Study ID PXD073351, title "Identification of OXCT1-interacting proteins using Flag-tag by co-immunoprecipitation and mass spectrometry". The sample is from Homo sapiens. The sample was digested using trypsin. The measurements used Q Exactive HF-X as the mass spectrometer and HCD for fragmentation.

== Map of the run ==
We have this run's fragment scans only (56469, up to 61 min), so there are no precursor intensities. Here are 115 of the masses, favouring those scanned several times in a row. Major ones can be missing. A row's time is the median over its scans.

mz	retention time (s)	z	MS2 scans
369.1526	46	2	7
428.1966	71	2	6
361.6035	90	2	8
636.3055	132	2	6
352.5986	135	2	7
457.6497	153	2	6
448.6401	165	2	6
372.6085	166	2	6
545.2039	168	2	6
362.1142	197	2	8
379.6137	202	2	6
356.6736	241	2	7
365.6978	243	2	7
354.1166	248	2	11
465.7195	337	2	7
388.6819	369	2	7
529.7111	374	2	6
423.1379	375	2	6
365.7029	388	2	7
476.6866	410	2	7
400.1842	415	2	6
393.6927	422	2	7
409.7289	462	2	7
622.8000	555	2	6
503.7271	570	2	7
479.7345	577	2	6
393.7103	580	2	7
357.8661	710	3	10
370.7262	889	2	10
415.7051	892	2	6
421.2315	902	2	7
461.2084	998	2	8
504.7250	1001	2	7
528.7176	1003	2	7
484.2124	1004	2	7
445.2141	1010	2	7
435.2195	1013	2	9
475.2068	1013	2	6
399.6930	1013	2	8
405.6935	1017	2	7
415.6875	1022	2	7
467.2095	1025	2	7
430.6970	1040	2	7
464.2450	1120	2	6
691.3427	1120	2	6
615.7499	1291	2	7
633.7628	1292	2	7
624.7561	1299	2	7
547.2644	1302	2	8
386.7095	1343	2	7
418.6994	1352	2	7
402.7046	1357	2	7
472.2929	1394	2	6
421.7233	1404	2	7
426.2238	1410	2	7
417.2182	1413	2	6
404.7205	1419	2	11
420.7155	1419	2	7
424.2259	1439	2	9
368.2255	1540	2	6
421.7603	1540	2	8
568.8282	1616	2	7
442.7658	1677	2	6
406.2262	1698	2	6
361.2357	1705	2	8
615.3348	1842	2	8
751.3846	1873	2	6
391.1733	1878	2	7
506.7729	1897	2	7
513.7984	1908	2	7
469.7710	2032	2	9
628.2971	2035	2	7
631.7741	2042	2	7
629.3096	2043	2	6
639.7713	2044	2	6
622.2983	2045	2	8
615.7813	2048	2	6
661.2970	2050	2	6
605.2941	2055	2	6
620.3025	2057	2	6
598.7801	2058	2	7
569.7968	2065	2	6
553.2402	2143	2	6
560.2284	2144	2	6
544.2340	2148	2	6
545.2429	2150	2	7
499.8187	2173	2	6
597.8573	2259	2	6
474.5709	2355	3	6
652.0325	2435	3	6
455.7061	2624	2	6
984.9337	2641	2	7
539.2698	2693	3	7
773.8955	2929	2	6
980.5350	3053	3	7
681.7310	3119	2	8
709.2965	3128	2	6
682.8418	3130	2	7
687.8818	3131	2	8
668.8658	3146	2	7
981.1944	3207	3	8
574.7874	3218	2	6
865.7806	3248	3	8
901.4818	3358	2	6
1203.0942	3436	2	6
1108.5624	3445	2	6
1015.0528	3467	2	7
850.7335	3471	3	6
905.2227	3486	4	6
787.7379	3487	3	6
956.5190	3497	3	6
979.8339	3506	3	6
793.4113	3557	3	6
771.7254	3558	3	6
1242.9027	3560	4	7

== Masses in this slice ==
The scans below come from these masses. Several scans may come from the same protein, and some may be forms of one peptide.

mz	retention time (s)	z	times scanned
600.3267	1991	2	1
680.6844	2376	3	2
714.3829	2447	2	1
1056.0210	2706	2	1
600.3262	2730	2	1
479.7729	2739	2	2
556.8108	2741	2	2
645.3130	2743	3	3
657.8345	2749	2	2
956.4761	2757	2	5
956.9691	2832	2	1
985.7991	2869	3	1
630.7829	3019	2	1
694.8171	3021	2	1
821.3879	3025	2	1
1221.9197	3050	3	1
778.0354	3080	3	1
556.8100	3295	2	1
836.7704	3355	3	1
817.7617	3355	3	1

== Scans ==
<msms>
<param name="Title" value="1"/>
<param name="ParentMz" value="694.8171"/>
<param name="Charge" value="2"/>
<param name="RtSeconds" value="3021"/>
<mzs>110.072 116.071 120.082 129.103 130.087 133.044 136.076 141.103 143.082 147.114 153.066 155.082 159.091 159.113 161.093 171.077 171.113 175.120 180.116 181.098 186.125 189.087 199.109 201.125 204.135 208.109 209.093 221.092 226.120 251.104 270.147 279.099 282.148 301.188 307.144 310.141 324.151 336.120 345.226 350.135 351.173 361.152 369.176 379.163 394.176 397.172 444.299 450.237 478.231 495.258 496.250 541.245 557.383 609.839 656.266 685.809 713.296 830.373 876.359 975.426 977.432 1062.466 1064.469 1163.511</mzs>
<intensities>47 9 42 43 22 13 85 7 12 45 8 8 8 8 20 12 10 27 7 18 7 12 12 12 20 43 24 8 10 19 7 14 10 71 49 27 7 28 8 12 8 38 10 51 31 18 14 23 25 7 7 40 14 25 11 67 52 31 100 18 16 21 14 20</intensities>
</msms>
Peak assignments: 120.08 = imm. F, 129.10 = y1-H2O, 130.09 = y1-NH3, 133.04 = imm. C(cam), 136.08 = imm. Y, 147.11 = y1, 161.09 = internal TS-CO, 171.08 = internal TS-H2O, 171.11 = internal PT-CO, 181.10 = internal PT-H2O, 189.09 = internal TS, 199.11 = internal PT, 208.11 = b2-H2O, 209.09 = b2-NH3, 221.09 = internal YG, 226.12 = b2, 307.14 = y2, 310.14 = b3-NH3, 336.12 = internal YGD, 350.14 = internal DFS, 394.18 = y3, 397.17 = b4-NH3, 495.26 = b5-H2O, 541.25 = y4, 685.81 = precursor-H2O++, 713.30 = y6, 830.37 = b8-H2O, 876.36 = y7, 975.43 = y8, 977.43 = b9-H2O, 1062.47 = y9, 1064.47 = b10-H2O, 1163.51 = y10
ID: QPTSVYGDFSC(cam)K
Assignment confidence: confident
From: Interferon regulatory factor 1 (IRF1, P10914)

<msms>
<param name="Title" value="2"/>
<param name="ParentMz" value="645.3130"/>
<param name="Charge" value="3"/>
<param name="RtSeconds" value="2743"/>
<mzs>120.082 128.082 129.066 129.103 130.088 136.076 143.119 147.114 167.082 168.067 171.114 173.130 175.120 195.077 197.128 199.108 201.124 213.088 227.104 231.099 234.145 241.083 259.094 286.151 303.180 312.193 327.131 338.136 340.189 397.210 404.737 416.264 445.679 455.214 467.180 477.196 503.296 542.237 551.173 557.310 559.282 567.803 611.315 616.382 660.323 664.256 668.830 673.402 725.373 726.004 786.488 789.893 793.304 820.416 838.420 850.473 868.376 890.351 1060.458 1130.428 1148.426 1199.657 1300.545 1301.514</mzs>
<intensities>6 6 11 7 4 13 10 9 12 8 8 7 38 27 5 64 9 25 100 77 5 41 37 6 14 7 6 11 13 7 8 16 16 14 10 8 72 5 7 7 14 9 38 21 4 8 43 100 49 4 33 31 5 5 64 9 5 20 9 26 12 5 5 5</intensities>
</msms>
Peak assignments: 143.12 = internal IG-CO, 171.11 = internal IG, 173.13 = internal LS-CO, 175.12 = y1, 199.11 = internal EP-CO, 201.12 = internal LS, 227.10 = internal EP, 231.10 = a2, 241.08 = b2-H2O, 259.09 = b2, 286.15 = y2-NH3, 303.18 = y2, 338.14 = b3-H2O, 340.19 = internal PEI, 416.26 = y3, 455.21 = internal PEID, 467.18 = b4-H2O, 503.30 = y4, 559.28 = y11-NH3++, 567.80 = y11++, 611.32 = y12++, 616.38 = y5, 660.32 = y13-NH3++, 668.83 = y13++, 673.40 = y6, 725.37 = y14++, 786.49 = y7, 789.89 = y15++, 838.42 = y16++, 1130.43 = b11-H2O, 1300.55 = b13-H2O
ID: EEPEIDSPGGDIGLSLQR plus a sodium ion in place of a proton (+21.982 Da), site not determined
Assignment confidence: probable
From: Interferon regulatory factor 1 (IRF1, P10914)

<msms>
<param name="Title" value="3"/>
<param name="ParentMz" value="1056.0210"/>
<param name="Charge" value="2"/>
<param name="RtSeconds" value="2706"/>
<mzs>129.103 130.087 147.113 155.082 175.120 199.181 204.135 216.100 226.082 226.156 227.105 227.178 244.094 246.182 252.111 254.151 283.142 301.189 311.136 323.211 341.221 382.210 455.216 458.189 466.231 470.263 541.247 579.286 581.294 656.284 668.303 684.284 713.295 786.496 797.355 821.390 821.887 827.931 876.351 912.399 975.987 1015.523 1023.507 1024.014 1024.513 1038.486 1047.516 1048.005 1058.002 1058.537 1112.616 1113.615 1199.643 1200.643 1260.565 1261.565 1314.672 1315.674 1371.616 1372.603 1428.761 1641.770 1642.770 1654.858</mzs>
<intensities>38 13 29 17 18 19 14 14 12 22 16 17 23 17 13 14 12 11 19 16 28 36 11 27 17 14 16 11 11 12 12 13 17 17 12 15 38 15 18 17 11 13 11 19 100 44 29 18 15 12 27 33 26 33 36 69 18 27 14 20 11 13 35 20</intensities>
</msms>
Relative to scan 1, this peptide measures about 722.41 Da heavier. Recurring here: that scan's y1, y4, y6 and y7.
Peak assignments: 129.10 = y1-H2O, 130.09 = y1-NH3, 147.11 = y1, 199.18 = a2, 227.18 = b2, 254.15 = internal PGV, 323.21 = b3-H2O, 341.22 = b3, 382.21 = internal PGVQ, 470.26 = b4, 541.25 = y4, 656.28 = y5, 713.30 = y6, 821.39 = y15++, 876.35 = y7, 1047.52 = precursor-NH3++, 1260.57 = y11, 1371.62 = y12-NH3, 1641.77 = y15
ID: LLNEPGVQPTSVYGDFSC(cam)K
Assignment confidence: confident
From: Interferon regulatory factor 1 (IRF1, P10914)

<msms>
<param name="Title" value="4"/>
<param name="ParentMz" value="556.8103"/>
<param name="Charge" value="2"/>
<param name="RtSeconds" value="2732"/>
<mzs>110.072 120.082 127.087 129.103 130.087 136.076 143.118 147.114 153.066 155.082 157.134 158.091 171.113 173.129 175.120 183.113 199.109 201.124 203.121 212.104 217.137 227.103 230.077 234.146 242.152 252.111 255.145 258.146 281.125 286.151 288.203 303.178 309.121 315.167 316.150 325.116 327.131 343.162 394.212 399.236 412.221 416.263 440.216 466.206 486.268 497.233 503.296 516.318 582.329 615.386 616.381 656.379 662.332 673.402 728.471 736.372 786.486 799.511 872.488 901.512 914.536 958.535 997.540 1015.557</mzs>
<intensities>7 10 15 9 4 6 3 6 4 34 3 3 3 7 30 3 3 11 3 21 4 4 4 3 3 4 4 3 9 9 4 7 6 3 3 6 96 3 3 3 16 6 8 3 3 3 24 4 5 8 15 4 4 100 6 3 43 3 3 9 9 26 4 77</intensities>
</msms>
Compared with scan 2, the neutral mass is about 821.31 Da lighter. The peaks in common include that scan's y1, y2, y3, y4, y5, y6 and y7.
Peak assignments: 127.09 = a2, 143.12 = internal IG-CO, 155.08 = b2, 158.09 = y1-NH3, 171.11 = internal IG, 173.13 = internal LS-CO, 175.12 = y1, 183.11 = internal LS-H2O, 201.12 = internal LS, 212.10 = b3, 230.08 = internal GGD, 242.15 = internal LQ, 258.15 = internal GLS, 286.15 = y2-NH3, 303.18 = y2, 309.12 = b4-H2O, 327.13 = b4, 343.16 = internal GGDI, 399.24 = y3-NH3, 412.22 = a5, 416.26 = y3, 440.22 = b5, 486.27 = y4-NH3, 497.23 = b6, 503.30 = y4, 616.38 = y5, 656.38 = y6-NH3, 673.40 = y6, 786.49 = y7, 901.51 = y8, 958.54 = y9, 997.54 = y10-H2O, 1015.56 = y10
ID: PGGDIGLSLQR
Assignment confidence: confident
From: Interferon regulatory factor 1 (IRF1, P10914)

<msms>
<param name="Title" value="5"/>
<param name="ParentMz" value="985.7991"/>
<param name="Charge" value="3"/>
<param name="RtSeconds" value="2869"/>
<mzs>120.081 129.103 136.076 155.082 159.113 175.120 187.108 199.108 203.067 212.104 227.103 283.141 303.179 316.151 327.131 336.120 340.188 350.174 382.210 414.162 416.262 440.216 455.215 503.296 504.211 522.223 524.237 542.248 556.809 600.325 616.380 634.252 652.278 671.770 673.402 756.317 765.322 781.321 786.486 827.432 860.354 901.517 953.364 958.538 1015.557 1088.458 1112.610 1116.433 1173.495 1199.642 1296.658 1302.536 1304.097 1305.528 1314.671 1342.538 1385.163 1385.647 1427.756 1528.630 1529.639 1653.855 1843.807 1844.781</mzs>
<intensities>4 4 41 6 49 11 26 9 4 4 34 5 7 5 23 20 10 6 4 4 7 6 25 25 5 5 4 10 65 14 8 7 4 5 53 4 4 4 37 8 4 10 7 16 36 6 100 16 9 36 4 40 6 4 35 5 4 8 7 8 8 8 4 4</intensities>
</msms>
Against scan 4, this peptide measures about 1842.77 Da heavier. Shared peaks include that scan's y3, y4, y5, y6, y7, y8, y9 and y10.
Peak assignments: 120.08 = imm. F, 136.08 = imm. Y, 155.08 = internal PG, 159.11 = a2, 175.12 = y1, 187.11 = b2, 199.11 = internal EP-CO, 203.07 = internal DS, 212.10 = internal PGG, 227.10 = internal EP, 303.18 = y2, 316.15 = internal IDS, 327.13 = internal PGGD, 336.12 = internal YGD, 340.19 = internal PEI, 350.17 = b3, 416.26 = y3, 440.22 = internal PGGDI, 455.22 = internal PEID, 503.30 = y4, 504.21 = b5-H2O, 522.22 = b5, 542.25 = internal PEIDS, 556.81 = y11++, 600.33 = y12++, 616.38 = y5, 673.40 = y6, 756.32 = b7, 786.49 = y7, 827.43 = y16++, 901.52 = y8, 958.54 = y9, 1015.56 = y10, 1112.61 = y11, 1173.50 = b10, 1199.64 = y12, 1296.66 = y13-H2O, 1302.54 = b11, 1314.67 = y13, 1427.76 = y14, 1528.63 = b13, 1529.64 = b13 isotope, 1653.86 = y16
ID: SVYGDFSC(cam)KEEPEIDSPGGDIGLSLQR
Assignment confidence: confident
From: Interferon regulatory factor 1 (IRF1, P10914)

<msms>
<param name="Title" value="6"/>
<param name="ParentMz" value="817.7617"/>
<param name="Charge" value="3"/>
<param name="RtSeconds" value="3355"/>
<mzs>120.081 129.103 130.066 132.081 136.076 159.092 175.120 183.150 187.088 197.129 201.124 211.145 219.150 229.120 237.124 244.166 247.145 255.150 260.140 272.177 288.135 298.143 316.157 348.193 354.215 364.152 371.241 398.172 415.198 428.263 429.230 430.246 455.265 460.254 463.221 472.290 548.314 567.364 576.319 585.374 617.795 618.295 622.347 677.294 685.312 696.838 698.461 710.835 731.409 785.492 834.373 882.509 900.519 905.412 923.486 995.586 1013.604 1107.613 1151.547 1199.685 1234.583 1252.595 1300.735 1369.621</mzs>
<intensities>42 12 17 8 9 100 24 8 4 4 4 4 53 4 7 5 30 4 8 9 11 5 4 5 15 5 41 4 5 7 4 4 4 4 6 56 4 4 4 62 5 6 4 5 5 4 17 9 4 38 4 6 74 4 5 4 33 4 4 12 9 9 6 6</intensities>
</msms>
Peak assignments: 120.08 = imm. F, 159.09 = imm. W, 175.12 = y1, 197.13 = internal PV, 201.12 = internal SL, 219.15 = a2, 229.12 = internal DL, 247.15 = b2, 260.14 = internal TW-CO, 288.14 = internal TW, 348.19 = b3, 354.22 = y3-NH3, 364.15 = internal FTD, 371.24 = y3, 415.20 = internal WLD, 455.27 = y4-NH3, 463.22 = b4, 472.29 = y4, 567.36 = y5-H2O, 585.37 = y5, 617.80 = b11-H2O++, 618.30 = b11-H2O++ isotope, 698.46 = y6, 710.84 = b12-H2O++, 785.49 = y7, 882.51 = y8-H2O, 900.52 = y8, 995.59 = y9-H2O, 1013.60 = y9, 1151.55 = b10, 1199.69 = y10, 1234.58 = b11-H2O, 1252.60 = b11, 1300.74 = y11
ID: VFTDLKNM(ox)DATWLDSLLTPVR
Assignment confidence: confident
From: Interferon regulatory factor 1 (IRF1, P10914)

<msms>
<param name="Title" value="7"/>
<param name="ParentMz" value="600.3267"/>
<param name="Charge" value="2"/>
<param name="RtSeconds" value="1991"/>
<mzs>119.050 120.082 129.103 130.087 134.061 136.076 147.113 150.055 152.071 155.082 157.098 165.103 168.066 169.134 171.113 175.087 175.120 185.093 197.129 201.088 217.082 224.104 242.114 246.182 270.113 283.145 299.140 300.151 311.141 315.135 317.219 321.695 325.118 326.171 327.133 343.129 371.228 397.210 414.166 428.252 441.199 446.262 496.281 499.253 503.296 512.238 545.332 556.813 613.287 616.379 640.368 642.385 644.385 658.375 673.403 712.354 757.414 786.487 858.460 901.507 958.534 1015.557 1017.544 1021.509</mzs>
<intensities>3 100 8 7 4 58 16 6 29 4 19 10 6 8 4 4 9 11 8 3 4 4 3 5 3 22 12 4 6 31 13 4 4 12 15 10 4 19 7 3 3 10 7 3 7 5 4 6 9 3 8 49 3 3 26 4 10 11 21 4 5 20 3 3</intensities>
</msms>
Relative to scan 4, the neutral mass is about 87.03 Da heavier. Shared peaks include that scan's y1, y4, y5, y6, y7, y8, y9 and y10. Moved by the same mass: that scan's b2 to 242.11 (b3 here), b3 to 299.14 (b4 here), b4 to 414.17 (b5 here).
Peak assignments: 157.10 = a2, 175.12 = y1, 185.09 = b2, 224.10 = b3-H2O, 242.11 = b3, 299.14 = b4, 414.17 = b5, 503.30 = y4, 556.81 = y11++, 616.38 = y5, 673.40 = y6, 786.49 = y7, 901.51 = y8, 958.53 = y9, 1015.56 = y10
ID: SPGGDIGLSLQR
Assignment confidence: confident
From: Interferon regulatory factor 1 (IRF1, P10914)

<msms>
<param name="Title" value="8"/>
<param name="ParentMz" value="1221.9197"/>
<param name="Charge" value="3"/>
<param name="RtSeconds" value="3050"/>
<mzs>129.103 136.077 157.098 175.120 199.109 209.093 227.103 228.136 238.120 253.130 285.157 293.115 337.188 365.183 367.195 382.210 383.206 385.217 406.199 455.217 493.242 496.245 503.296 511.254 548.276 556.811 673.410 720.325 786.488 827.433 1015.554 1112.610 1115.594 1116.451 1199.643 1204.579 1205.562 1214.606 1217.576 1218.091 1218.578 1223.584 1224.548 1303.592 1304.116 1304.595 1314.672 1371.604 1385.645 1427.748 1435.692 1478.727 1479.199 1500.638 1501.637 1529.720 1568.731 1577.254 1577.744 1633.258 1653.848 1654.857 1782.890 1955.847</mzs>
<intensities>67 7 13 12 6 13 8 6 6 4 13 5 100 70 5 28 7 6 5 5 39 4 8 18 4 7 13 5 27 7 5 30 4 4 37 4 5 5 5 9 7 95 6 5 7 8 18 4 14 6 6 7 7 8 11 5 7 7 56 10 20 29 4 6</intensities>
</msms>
Relative to scan 5, the neutral mass is about 708.36 Da heavier. Shared peaks include that scan's y10, y11, y11++, y12, y13, y14, y16 and y16++.
Peak assignments: 136.08 = imm. Y, 175.12 = y1, 199.11 = a2, 209.09 = b2-H2O, 227.10 = b2, 285.16 = internal GVQ, 365.18 = b4-H2O, 382.21 = internal PGVQ, 455.22 = internal PEID, 493.24 = b5-H2O, 503.30 = y4, 511.25 = b5, 548.28 = internal PTSVY, 556.81 = y11++, 673.41 = y6, 786.49 = y7, 827.43 = y16++, 1015.55 = y10, 1112.61 = y11, 1199.64 = y12, 1217.58 = y22++, 1224.55 = b22-NH3++, 1303.59 = y24++, 1314.67 = y13, 1427.75 = y14, 1568.73 = y29-NH3++, 1577.25 = y29++, 1653.85 = y16, 1654.86 = y16 isotope, 1782.89 = y17
ID: EPGVQPTSVYGDFSC(cam)KEEPEIDSPGGDIGLSLQR
Assignment confidence: probable
From: Interferon regulatory factor 1 (IRF1, P10914)

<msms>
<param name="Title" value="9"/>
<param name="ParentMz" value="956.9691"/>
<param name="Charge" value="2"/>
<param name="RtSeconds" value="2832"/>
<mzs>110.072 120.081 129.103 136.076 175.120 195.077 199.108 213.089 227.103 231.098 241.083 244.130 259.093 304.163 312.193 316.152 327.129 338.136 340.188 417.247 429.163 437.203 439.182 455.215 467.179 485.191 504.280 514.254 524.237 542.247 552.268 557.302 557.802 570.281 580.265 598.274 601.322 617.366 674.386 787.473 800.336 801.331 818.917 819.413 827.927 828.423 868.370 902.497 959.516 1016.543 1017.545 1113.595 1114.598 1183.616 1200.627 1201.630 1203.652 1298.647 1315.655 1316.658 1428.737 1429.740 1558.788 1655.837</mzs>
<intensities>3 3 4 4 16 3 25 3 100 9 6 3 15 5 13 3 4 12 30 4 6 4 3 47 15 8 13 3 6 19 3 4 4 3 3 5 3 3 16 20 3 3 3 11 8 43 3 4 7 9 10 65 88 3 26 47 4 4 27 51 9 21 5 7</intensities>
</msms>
Relative to scan 2, this peptide measures about 20.99 Da lighter. Shared peaks include scan 2's b2 and y1. Moved by the same mass, divided by the ion's charge: that scan's y11++ to 557.30, y16++ to 827.93.
Peak assignments: 175.12 = y1, 231.10 = a2, 241.08 = b2-H2O, 259.09 = b2, 304.16 = y2, 316.15 = internal IDS, 327.13 = internal PGGD, 338.14 = b3-H2O, 340.19 = internal PEI, 417.25 = y3, 455.22 = internal PEID, 467.18 = b4-H2O, 485.19 = b4, 504.28 = y4, 542.25 = internal PEIDS, 557.30 = y11++, 557.80 = y11++ isotope, 570.28 = a5, 580.27 = b5-H2O, 598.27 = b5, 617.37 = y5, 674.39 = y6, 787.47 = y7, 800.34 = b7, 818.92 = y16-H2O++, 819.41 = y16-NH3++, 827.93 = y16++, 902.50 = y8, 959.52 = y9, 1016.54 = y10, 1017.55 = y10 isotope, 1113.60 = y11, 1114.60 = y11 isotope, 1200.63 = y12, 1315.66 = y13, 1428.74 = y14
ID: EEPEIDSPGGDIGLSLQ(deam)R
Assignment confidence: confident
From: Interferon regulatory factor 1 (IRF1, P10914)

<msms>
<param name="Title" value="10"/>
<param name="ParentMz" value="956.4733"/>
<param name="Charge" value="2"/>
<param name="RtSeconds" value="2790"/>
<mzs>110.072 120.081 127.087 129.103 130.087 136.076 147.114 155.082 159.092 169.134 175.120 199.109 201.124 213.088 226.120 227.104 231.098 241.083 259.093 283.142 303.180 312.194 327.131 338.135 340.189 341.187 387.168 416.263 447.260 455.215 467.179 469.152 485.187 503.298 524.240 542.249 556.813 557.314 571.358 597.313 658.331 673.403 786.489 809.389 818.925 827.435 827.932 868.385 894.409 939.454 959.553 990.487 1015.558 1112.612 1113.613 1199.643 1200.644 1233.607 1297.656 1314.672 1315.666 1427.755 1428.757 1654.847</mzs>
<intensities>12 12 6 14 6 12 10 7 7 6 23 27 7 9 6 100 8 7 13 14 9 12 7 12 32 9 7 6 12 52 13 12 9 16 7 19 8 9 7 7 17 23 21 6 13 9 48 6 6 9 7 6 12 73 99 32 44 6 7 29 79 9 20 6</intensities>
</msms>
Relative to scan 9, this peptide measures about 0.99 Da lighter. The peaks in common include scan 9's b2, b4 and y1. Moved by the same mass: scan 9's y2 to 303.18, y3 to 416.26, y4 to 503.30, y6 to 673.40, y7 to 786.49.
Peak assignments: 175.12 = y1, 231.10 = a2, 241.08 = b2-H2O, 259.09 = b2, 303.18 = y2, 327.13 = internal PGGD, 338.14 = b3-H2O, 340.19 = internal PEI, 416.26 = y3, 455.22 = internal PEID, 467.18 = b4-H2O, 485.19 = b4, 503.30 = y4, 542.25 = internal PEIDS, 556.81 = y11++, 557.31 = y11++ isotope, 673.40 = y6, 786.49 = y7, 818.93 = y16-NH3++, 827.44 = y16++, 1015.56 = y10, 1112.61 = y11, 1113.61 = y11 isotope, 1199.64 = y12, 1200.64 = y12 isotope, 1297.66 = y13-NH3, 1314.67 = y13, 1427.76 = y14
ID: EEPEIDSPGGDIGLSLQR
Assignment confidence: confident
From: Interferon regulatory factor 1 (IRF1, P10914)

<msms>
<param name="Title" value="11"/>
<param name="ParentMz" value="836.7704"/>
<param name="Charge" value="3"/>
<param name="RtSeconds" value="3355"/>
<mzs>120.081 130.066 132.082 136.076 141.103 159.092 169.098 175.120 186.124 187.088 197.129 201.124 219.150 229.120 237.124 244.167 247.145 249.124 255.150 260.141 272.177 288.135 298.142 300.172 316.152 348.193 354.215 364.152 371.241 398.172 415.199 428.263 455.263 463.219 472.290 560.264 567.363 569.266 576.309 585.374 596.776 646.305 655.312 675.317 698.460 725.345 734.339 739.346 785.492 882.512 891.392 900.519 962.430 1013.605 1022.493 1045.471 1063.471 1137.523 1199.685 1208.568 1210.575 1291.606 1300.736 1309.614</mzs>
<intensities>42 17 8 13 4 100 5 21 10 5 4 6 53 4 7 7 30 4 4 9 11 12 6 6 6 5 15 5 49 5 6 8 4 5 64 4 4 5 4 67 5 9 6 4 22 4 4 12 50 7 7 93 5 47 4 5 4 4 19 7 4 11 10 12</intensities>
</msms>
Compared with scan 6, the neutral mass is about 57.03 Da heavier. The peaks in common include that scan's y4, y5, y6, y7, y8, y9, y10 and y11. Moved by the same mass: that scan's b10 to 1208.57, b11 to 1309.61.
Peak assignments: 120.08 = imm. F, 159.09 = imm. W, 175.12 = y1, 186.12 = y3++, 197.13 = internal PV, 201.12 = internal SL, 219.15 = a2, 229.12 = internal DL, 247.15 = b2, 249.12 = internal FT, 260.14 = internal TW-CO, 272.18 = internal WL-CO, 288.14 = internal TW, 298.14 = internal LDS-H2O, 300.17 = internal WL, 316.15 = internal LDS, 348.19 = b3, 354.22 = y3-NH3, 364.15 = internal FTD, 371.24 = y3, 415.20 = internal WLD, 455.26 = y4-NH3, 463.22 = b4, 472.29 = y4, 560.26 = b9-H2O++, 567.36 = y5-H2O, 569.27 = b9++, 576.31 = b5, 585.37 = y5, 646.31 = b11-H2O++, 655.31 = b11++, 698.46 = y6, 739.35 = b12-H2O++, 785.49 = y7, 882.51 = y8-H2O, 900.52 = y8, 1013.61 = y9, 1022.49 = b8, 1137.52 = b9, 1199.69 = y10, 1208.57 = b10, 1291.61 = b11-H2O, 1300.74 = y11, 1309.61 = b11
ID: VFTDLK(cam)NM(ox)DATWLDSLLTPVR
Assignment confidence: likely
From: Interferon regulatory factor 1 (IRF1, P10914), if the peptide is right

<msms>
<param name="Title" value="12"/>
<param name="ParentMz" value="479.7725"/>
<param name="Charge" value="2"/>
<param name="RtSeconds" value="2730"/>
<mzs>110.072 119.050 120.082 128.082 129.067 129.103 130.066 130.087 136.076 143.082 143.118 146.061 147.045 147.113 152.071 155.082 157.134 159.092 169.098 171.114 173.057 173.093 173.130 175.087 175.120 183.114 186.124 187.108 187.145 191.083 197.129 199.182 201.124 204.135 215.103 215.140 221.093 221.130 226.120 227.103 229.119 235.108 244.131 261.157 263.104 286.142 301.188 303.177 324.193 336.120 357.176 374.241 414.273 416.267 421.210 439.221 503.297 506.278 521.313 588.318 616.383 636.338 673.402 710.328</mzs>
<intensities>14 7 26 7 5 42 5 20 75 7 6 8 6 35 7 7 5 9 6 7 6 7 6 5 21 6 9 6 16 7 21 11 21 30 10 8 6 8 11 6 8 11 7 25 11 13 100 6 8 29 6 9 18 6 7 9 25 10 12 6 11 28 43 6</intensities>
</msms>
Compared with scan 4, the neutral mass is about 154.08 Da lighter. The peaks in common include scan 4's y1, y2, y3, y4, y5 and y6. Shifted by that mass: that scan's b4 to 173.06 (b2 here), b5 to 286.14 (b3 here).
Peak assignments: 173.06 = b2, 175.12 = y1, 286.14 = b3, 303.18 = y2, 416.27 = y3, 503.30 = y4, 616.38 = y5, 673.40 = y6
ID: GDIGLSLQR
Assignment confidence: probable
From: Interferon regulatory factor 1 (IRF1, P10914)

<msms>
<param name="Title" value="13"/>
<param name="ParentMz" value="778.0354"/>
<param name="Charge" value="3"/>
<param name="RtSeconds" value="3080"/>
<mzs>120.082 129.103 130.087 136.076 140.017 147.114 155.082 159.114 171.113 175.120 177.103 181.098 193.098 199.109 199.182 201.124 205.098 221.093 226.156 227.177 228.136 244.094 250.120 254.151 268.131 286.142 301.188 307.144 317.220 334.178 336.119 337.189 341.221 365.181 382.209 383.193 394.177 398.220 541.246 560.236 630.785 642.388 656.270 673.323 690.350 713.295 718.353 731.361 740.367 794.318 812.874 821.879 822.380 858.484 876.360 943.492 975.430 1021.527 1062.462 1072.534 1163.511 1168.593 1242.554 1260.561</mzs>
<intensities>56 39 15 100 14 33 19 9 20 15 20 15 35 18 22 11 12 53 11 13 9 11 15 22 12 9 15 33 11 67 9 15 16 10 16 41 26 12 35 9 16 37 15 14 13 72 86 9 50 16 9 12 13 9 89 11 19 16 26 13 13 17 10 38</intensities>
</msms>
Against scan 3, this peptide measures about 221.06 Da heavier. The peaks in common include that scan's y1, y4, y5, y6, y7 and y11.
Peak assignments: 120.08 = imm. F, 129.10 = y1-H2O, 130.09 = y1-NH3, 136.08 = imm. Y, 147.11 = y1, 155.08 = internal PG, 171.11 = internal PT-CO, 181.10 = internal PT-H2O, 193.10 = a2, 199.11 = internal PT, 199.18 = internal LL-CO, 221.09 = b2, 227.18 = internal LL, 228.14 = internal LN, 244.09 = internal NE, 254.15 = internal PGV, 286.14 = internal GVQ(deam), 307.14 = y2, 334.18 = b3, 336.12 = internal YGD, 341.22 = internal LLN, 383.19 = internal EPGV, 394.18 = y3, 541.25 = y4, 630.79 = y11++, 656.27 = y5, 673.32 = b6-NH3, 690.35 = b6, 713.30 = y6, 812.87 = y15-H2O++, 821.88 = y15++, 822.38 = y15++ isotope, 876.36 = y7, 943.49 = b9, 975.43 = y8, 1062.46 = y9, 1072.53 = b10, 1163.51 = y10, 1242.55 = y11-H2O, 1260.56 = y11
ID: GYLLNEPGVQ(deam)PTSVYGDFSC(cam)K
Assignment confidence: confident
From: Interferon regulatory factor 1 (IRF1, P10914)

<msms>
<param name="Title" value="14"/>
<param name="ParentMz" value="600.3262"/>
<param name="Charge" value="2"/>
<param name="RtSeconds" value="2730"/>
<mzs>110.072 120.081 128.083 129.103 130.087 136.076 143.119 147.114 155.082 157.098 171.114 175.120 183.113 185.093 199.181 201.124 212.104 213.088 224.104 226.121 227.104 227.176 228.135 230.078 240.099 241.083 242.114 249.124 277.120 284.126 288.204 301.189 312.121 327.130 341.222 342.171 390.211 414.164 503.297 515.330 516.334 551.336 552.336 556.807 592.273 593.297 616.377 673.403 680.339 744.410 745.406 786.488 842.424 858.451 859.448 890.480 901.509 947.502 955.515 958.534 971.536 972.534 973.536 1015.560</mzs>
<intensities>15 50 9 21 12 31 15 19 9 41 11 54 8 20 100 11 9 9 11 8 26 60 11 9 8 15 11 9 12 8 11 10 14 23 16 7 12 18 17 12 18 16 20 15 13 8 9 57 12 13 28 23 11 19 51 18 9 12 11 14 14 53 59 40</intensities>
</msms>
The same precursor as scan 7, but 12 min later. Recurring here: that scan's y4, y5, y6, y7, y8, y9, y10 and y11++.
Peak assignments: 157.10 = a2, 175.12 = y1, 185.09 = b2, 212.10 = internal PGG, 224.10 = b3-H2O, 230.08 = internal GGD, 242.11 = b3, 327.13 = internal PGGD, 414.16 = b5, 503.30 = y4, 556.81 = y11++, 616.38 = y5, 673.40 = y6, 786.49 = y7, 901.51 = y8, 958.53 = y9, 1015.56 = y10
ID: SPGGDIGLSLQR
Assignment confidence: confident
From: Interferon regulatory factor 1 (IRF1, P10914)

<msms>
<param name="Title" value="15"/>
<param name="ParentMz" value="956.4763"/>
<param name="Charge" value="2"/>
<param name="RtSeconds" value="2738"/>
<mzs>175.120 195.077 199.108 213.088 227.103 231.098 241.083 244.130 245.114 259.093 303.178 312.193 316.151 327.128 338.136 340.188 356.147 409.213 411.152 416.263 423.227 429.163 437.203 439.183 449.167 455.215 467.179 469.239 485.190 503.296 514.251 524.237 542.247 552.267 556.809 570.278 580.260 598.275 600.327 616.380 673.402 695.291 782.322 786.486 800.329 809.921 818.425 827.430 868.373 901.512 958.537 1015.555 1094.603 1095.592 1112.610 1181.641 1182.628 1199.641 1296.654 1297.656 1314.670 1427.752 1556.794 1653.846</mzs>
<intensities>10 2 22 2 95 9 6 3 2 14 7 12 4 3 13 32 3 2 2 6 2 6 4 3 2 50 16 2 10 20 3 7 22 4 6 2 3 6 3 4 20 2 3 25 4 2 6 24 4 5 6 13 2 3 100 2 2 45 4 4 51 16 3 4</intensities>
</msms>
The same precursor as scan 10. Shared peaks include that scan's y7, y10, y11, y11++, y12, y13, y14 and y16++.
Peak assignments: 175.12 = y1, 199.11 = internal EP-CO, 227.10 = internal EP, 231.10 = a2, 241.08 = b2-H2O, 259.09 = b2, 303.18 = y2, 316.15 = internal IDS, 338.14 = b3-H2O, 340.19 = internal PEI, 356.15 = b3, 416.26 = y3, 455.22 = internal PEID, 467.18 = b4-H2O, 485.19 = b4, 503.30 = y4, 542.25 = internal PEIDS, 556.81 = y11++, 570.28 = a5, 580.26 = b5-H2O, 598.28 = b5, 600.33 = y12++, 616.38 = y5, 673.40 = y6, 695.29 = b6-H2O, 782.32 = b7-H2O, 786.49 = y7, 800.33 = b7, 818.43 = y16-H2O++, 827.43 = y16++, 901.51 = y8, 958.54 = y9, 1015.56 = y10, 1094.60 = y11-H2O, 1095.59 = y11-NH3, 1112.61 = y11, 1181.64 = y12-H2O, 1199.64 = y12, 1296.65 = y13-H2O, 1297.66 = y13-H2O isotope, 1314.67 = y13, 1427.75 = y14, 1556.79 = y15, 1653.85 = y16
ID: EEPEIDSPGGDIGLSLQR
Assignment confidence: confident
From: Interferon regulatory factor 1 (IRF1, P10914)

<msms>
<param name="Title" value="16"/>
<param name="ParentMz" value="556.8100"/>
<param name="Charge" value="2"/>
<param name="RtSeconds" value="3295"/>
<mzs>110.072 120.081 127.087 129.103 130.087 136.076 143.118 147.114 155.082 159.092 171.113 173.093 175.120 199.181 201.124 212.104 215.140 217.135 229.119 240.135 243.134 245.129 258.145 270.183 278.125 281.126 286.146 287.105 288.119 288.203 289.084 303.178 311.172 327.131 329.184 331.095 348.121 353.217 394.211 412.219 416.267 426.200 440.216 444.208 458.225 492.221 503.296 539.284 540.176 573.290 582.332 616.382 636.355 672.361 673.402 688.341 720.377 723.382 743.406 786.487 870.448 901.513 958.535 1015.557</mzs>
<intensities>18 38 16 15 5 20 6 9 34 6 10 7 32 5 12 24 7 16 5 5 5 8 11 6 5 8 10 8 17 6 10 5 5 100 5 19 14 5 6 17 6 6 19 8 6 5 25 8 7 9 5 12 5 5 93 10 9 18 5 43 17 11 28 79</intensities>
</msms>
The same precursor as scan 4, but 9 min later. The peaks in common include scan 4's y3, y4, y5, y6, y7, y8, y9 and y10.
Peak assignments: 127.09 = a2, 143.12 = internal IG-CO, 155.08 = b2, 171.11 = internal IG, 175.12 = y1, 201.12 = internal LS, 212.10 = b3, 229.12 = internal DI, 240.14 = internal GLS-H2O, 258.15 = internal GLS, 303.18 = y2, 311.17 = internal SLQ-H2O, 327.13 = b4, 329.18 = internal SLQ, 412.22 = a5, 416.27 = y3, 440.22 = b5, 503.30 = y4, 616.38 = y5, 673.40 = y6, 786.49 = y7, 901.51 = y8, 958.54 = y9, 1015.56 = y10
ID: PGGDIGLSLQR
Assignment confidence: confident
From: Interferon regulatory factor 1 (IRF1, P10914)

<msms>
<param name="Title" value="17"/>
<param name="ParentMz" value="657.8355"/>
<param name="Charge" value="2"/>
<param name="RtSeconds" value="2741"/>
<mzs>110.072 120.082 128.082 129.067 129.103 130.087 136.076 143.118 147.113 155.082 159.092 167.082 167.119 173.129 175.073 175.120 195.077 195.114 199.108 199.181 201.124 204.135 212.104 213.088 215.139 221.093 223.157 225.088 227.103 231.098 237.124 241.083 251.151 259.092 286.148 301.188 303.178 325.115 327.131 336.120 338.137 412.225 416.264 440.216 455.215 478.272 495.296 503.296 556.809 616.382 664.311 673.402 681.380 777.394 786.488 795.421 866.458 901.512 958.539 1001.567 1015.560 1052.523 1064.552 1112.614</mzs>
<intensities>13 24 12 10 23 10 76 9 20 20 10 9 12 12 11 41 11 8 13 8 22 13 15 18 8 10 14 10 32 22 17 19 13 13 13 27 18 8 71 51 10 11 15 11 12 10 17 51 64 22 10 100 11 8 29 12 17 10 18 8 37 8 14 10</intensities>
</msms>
Relative to scan 7, this peptide measures about 115.02 Da heavier. The peaks in common include that scan's y4, y5, y6, y7, y8, y9, y10 and y11++.
Peak assignments: 175.07 = a2, 175.12 = y1, 212.10 = internal PGG, 303.18 = y2, 327.13 = internal PGGD, 416.26 = y3, 440.22 = internal PGGDI, 503.30 = y4, 556.81 = y11++, 616.38 = y5, 673.40 = y6, 786.49 = y7, 901.51 = y8, 958.54 = y9, 1015.56 = y10, 1112.61 = y11
ID: DSPGGDIGLSLQR
Assignment confidence: confident
From: Interferon regulatory factor 1 (IRF1, P10914)

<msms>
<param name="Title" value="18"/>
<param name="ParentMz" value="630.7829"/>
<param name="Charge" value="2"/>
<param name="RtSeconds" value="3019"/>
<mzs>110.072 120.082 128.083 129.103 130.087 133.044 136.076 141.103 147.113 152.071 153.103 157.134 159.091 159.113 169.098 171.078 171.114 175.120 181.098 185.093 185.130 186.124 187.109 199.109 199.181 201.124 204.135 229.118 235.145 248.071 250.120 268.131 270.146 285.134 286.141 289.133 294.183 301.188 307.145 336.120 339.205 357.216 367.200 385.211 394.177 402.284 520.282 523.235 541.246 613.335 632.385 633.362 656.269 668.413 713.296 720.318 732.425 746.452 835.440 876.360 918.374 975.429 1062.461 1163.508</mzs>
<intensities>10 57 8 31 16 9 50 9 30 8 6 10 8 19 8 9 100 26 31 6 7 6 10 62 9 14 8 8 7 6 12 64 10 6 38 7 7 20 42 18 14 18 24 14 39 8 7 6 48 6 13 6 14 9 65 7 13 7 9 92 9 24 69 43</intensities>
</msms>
Compared with scan 1, the neutral mass is about 128.07 Da lighter. Shared peaks include that scan's y2, y3, y4, y6, y7, y8, y9 and y10.
Peak assignments: 120.08 = imm. F, 129.10 = y1-H2O, 130.09 = y1-NH3, 133.04 = imm. C(cam), 136.08 = imm. Y, 147.11 = y1, 159.11 = internal SV-CO, 169.10 = internal SV-H2O, 171.11 = a2, 181.10 = b2-H2O, 187.11 = internal SV, 199.11 = b2, 248.07 = internal SC(cam), 268.13 = b3-H2O, 286.14 = b3, 289.13 = y2-H2O, 307.15 = y2, 336.12 = internal YGD, 357.22 = a4, 367.20 = b4-H2O, 385.21 = b4, 394.18 = y3, 523.24 = y4-H2O, 541.25 = y4, 656.27 = y5, 713.30 = y6, 720.32 = b7, 876.36 = y7, 975.43 = y8, 1062.46 = y9, 1163.51 = y10
ID: PTSVYGDFSC(cam)K
Assignment confidence: confident
From: Interferon regulatory factor 1 (IRF1, P10914)

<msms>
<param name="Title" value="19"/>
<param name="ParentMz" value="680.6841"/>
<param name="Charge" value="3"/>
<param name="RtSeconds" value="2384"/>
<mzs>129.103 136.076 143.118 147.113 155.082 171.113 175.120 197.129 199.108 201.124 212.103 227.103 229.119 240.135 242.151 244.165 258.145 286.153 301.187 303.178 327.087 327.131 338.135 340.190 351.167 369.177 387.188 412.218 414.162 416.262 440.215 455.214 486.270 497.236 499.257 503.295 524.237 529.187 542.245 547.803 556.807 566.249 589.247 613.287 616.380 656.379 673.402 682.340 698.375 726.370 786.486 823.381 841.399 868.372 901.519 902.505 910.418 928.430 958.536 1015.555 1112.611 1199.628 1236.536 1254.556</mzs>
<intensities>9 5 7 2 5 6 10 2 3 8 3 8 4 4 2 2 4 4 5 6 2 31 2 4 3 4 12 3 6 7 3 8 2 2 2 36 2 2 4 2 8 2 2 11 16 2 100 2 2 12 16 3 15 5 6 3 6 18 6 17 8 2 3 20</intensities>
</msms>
Relative to scan 15, the neutral mass is about 128.09 Da heavier. The peaks in common include scan 15's y5, y6, y7, y8, y9, y10, y11 and y11++. Moved by the same mass: scan 15's b2 to 387.19 (b3 here), b4 to 613.29 (b5 here), b5 to 726.37 (b6 here), b7 to 928.43 (b8 here).
Peak assignments: 143.12 = internal IG-CO, 155.08 = internal PG, 171.11 = internal IG, 175.12 = y1, 199.11 = internal EP-CO, 201.12 = internal LS, 212.10 = internal PGG, 227.10 = internal EP, 229.12 = internal ID, 240.14 = b2-H2O, 242.15 = internal LQ, 258.15 = b2, 286.15 = y2-NH3, 303.18 = y2, 327.13 = internal PGGD, 340.19 = internal PEI, 369.18 = b3-H2O, 387.19 = b3, 416.26 = y3, 440.22 = internal PGGDI, 455.21 = internal PEID, 486.27 = y4-NH3, 497.24 = internal PGGDIG, 503.30 = y4, 542.25 = internal PEIDS, 547.80 = y11-H2O++, 556.81 = y11++, 613.29 = b5, 616.38 = y5, 656.38 = y6-NH3, 673.40 = y6, 698.38 = a6, 726.37 = b6, 786.49 = y7, 823.38 = b7-H2O, 841.40 = b7, 901.52 = y8, 910.42 = b8-H2O, 928.43 = b8, 958.54 = y9, 1015.56 = y10, 1112.61 = y11, 1236.54 = b12-H2O, 1254.56 = b12
ID: KEEPEIDSPGGDIGLSLQR
Assignment confidence: confident
From: Interferon regulatory factor 1 (IRF1, P10914)

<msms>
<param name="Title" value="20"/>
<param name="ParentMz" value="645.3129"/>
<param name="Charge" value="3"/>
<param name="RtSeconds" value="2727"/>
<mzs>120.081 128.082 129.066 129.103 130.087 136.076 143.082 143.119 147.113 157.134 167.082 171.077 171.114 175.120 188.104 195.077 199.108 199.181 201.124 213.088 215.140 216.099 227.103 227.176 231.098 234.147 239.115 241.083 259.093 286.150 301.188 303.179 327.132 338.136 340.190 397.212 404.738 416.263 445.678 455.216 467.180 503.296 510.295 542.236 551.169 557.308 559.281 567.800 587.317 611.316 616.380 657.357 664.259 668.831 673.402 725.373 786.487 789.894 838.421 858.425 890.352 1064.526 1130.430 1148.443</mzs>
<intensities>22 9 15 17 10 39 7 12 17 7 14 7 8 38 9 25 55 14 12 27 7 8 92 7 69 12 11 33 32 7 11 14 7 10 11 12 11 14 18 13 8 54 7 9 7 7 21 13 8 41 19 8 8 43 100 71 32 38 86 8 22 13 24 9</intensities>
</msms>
The same precursor as scan 2 and at about the same time. Recurring here: scan 2's y6, y7, y11++, y12++, y13++, y14++, y15++ and y16++.
Peak assignments: 143.12 = internal IG-CO, 171.11 = internal IG, 175.12 = y1, 199.11 = internal EP-CO, 201.12 = internal LS, 227.10 = internal EP, 231.10 = a2, 241.08 = b2-H2O, 259.09 = b2, 286.15 = y2-NH3, 303.18 = y2, 338.14 = b3-H2O, 340.19 = internal PEI, 416.26 = y3, 455.22 = internal PEID, 467.18 = b4-H2O, 503.30 = y4, 559.28 = y11-NH3++, 567.80 = y11++, 611.32 = y12++, 616.38 = y5, 668.83 = y13++, 673.40 = y6, 725.37 = y14++, 786.49 = y7, 789.89 = y15++, 838.42 = y16++, 1130.43 = b11-H2O, 1148.44 = b11
ID: EEPEIDSPGGDIGLSLQR, carrying a sodium ion in place of a proton (+21.982 Da) at an undetermined site
Assignment confidence: probable
From: Interferon regulatory factor 1 (IRF1, P10914)

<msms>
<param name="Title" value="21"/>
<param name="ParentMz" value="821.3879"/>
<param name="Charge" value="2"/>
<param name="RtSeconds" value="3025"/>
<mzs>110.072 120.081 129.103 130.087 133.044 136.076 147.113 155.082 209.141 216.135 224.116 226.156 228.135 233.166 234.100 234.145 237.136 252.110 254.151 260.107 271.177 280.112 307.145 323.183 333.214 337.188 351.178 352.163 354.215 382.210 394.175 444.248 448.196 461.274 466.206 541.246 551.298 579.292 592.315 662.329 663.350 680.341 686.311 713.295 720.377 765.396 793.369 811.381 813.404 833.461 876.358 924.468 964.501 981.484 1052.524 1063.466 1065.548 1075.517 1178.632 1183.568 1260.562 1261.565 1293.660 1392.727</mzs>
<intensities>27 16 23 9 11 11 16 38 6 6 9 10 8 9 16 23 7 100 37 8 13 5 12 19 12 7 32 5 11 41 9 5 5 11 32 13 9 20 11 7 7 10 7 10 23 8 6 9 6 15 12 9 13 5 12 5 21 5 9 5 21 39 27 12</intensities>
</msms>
Relative to scan 1, the neutral mass is about 253.14 Da heavier. Shared peaks include scan 1's y1, y2, y3, y4, y6 and y7.
Peak assignments: 120.08 = imm. F, 129.10 = y1-H2O, 130.09 = y1-NH3, 133.04 = imm. C(cam), 136.08 = imm. Y, 147.11 = y1, 155.08 = b2, 226.16 = a3, 254.15 = b3, 307.15 = y2, 354.22 = a4, 382.21 = b4, 394.18 = y3, 541.25 = y4, 713.30 = y6, 876.36 = y7, 1260.56 = y11
ID: PGVQPTSVYGDFSC(cam)K
Assignment confidence: confident
From: Interferon regulatory factor 1 (IRF1, P10914)

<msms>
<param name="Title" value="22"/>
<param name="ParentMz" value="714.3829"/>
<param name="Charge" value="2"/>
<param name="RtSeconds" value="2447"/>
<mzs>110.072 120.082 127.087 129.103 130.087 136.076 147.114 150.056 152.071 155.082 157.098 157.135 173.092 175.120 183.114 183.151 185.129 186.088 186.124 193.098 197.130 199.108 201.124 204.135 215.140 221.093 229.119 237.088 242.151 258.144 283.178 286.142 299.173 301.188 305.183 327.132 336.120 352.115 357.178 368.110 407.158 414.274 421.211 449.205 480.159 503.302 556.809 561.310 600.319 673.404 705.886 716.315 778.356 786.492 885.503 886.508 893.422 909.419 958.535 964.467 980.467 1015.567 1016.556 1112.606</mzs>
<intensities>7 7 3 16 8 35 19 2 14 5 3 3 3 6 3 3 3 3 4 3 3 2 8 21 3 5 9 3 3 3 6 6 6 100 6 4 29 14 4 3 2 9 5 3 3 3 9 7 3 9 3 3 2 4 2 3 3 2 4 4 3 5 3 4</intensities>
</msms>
Relative to scan 17, the neutral mass is about 113.09 Da heavier. The peaks in common include scan 17's y1, y4, y6, y7, y9, y10, y11 and y11++.
Peak assignments: 175.12 = y1, 201.12 = a2, 229.12 = b2, 503.30 = y4, 556.81 = y11++, 600.32 = y12++, 673.40 = y6, 786.49 = y7, 958.54 = y9, 1015.57 = y10, 1112.61 = y11
ID: IDSPGGDIGLSLQR
Assignment confidence: probable
From: Interferon regulatory factor 1 (IRF1, P10914)

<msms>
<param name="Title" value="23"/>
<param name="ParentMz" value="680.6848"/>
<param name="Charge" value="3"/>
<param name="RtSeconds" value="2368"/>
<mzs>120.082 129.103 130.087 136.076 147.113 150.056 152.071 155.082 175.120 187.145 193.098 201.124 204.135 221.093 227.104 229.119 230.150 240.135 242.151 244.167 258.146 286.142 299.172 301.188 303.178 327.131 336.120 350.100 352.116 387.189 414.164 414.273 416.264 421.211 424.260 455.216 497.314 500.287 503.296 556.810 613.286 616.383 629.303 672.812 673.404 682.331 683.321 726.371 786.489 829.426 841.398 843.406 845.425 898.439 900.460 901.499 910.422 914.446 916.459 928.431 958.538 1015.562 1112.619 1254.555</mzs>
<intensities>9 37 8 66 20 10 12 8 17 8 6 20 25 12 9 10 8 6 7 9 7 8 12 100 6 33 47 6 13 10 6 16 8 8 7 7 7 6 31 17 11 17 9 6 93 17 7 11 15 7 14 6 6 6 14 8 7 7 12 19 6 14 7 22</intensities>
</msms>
The same precursor as scan 19 and at about the same time. Recurring here: that scan's y4, y5, y6, y7, y9, y10, y11 and y11++.
Peak assignments: 175.12 = y1, 230.15 = a2, 240.14 = b2-H2O, 258.15 = b2, 286.14 = internal GDI, 303.18 = y2, 327.13 = internal PGGD, 387.19 = b3, 416.26 = y3, 455.22 = internal PEID, 503.30 = y4, 556.81 = y11++, 613.29 = b5, 616.38 = y5, 673.40 = y6, 726.37 = b6, 786.49 = y7, 841.40 = b7, 910.42 = b8-H2O, 928.43 = b8, 958.54 = y9, 1015.56 = y10, 1112.62 = y11, 1254.56 = b12
ID: KEEPEIDSPGGDIGLSLQR
Assignment confidence: confident
From: Interferon regulatory factor 1 (IRF1, P10914)

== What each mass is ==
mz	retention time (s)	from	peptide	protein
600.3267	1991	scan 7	SPGGDIGLSLQR	IRF1
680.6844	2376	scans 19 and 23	KEEPEIDSPGGDIGLSLQR	IRF1
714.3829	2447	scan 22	IDSPGGDIGLSLQR	IRF1
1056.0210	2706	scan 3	LLNEPGVQPTSVYGDFSC(cam)K	IRF1
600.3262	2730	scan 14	SPGGDIGLSLQR	IRF1
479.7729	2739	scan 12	GDIGLSLQR	IRF1
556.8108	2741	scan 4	PGGDIGLSLQR	IRF1
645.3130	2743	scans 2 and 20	EEPEIDSPGGDIGLSLQR with a sodium ion in place of a proton (+21.982 Da) (unlocalised)	IRF1
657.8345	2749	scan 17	DSPGGDIGLSLQR	IRF1
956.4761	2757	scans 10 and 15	EEPEIDSPGGDIGLSLQR	IRF1
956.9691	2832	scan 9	EEPEIDSPGGDIGLSLQ(deam)R	IRF1
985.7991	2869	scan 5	SVYGDFSC(cam)KEEPEIDSPGGDIGLSLQR	IRF1
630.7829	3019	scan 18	PTSVYGDFSC(cam)K	IRF1
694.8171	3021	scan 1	QPTSVYGDFSC(cam)K	IRF1
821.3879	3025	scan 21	PGVQPTSVYGDFSC(cam)K	IRF1
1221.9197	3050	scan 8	EPGVQPTSVYGDFSC(cam)KEEPEIDSPGGDIGLSLQR	IRF1
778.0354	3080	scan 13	GYLLNEPGVQ(deam)PTSVYGDFSC(cam)K	IRF1
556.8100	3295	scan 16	PGGDIGLSLQR	IRF1
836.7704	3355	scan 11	VFTDLK(cam)NM(ox)DATWLDSLLTPVR (uncertain)	IRF1, if the peptide is right
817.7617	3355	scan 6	VFTDLKNM(ox)DATWLDSLLTPVR	IRF1

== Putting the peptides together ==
- Scans 1, 2, 3, 4, 5, 6, 7, 8, 9, 10, 12, 13, 14, 15, 16, 17, 18, 19, 20, 21, 22 and 23: 15 peptides of Interferon regulatory factor 1 (IRF1, P10914). These scans cover residues 255-314 of its 325 residues. Scan 11 may belong here too.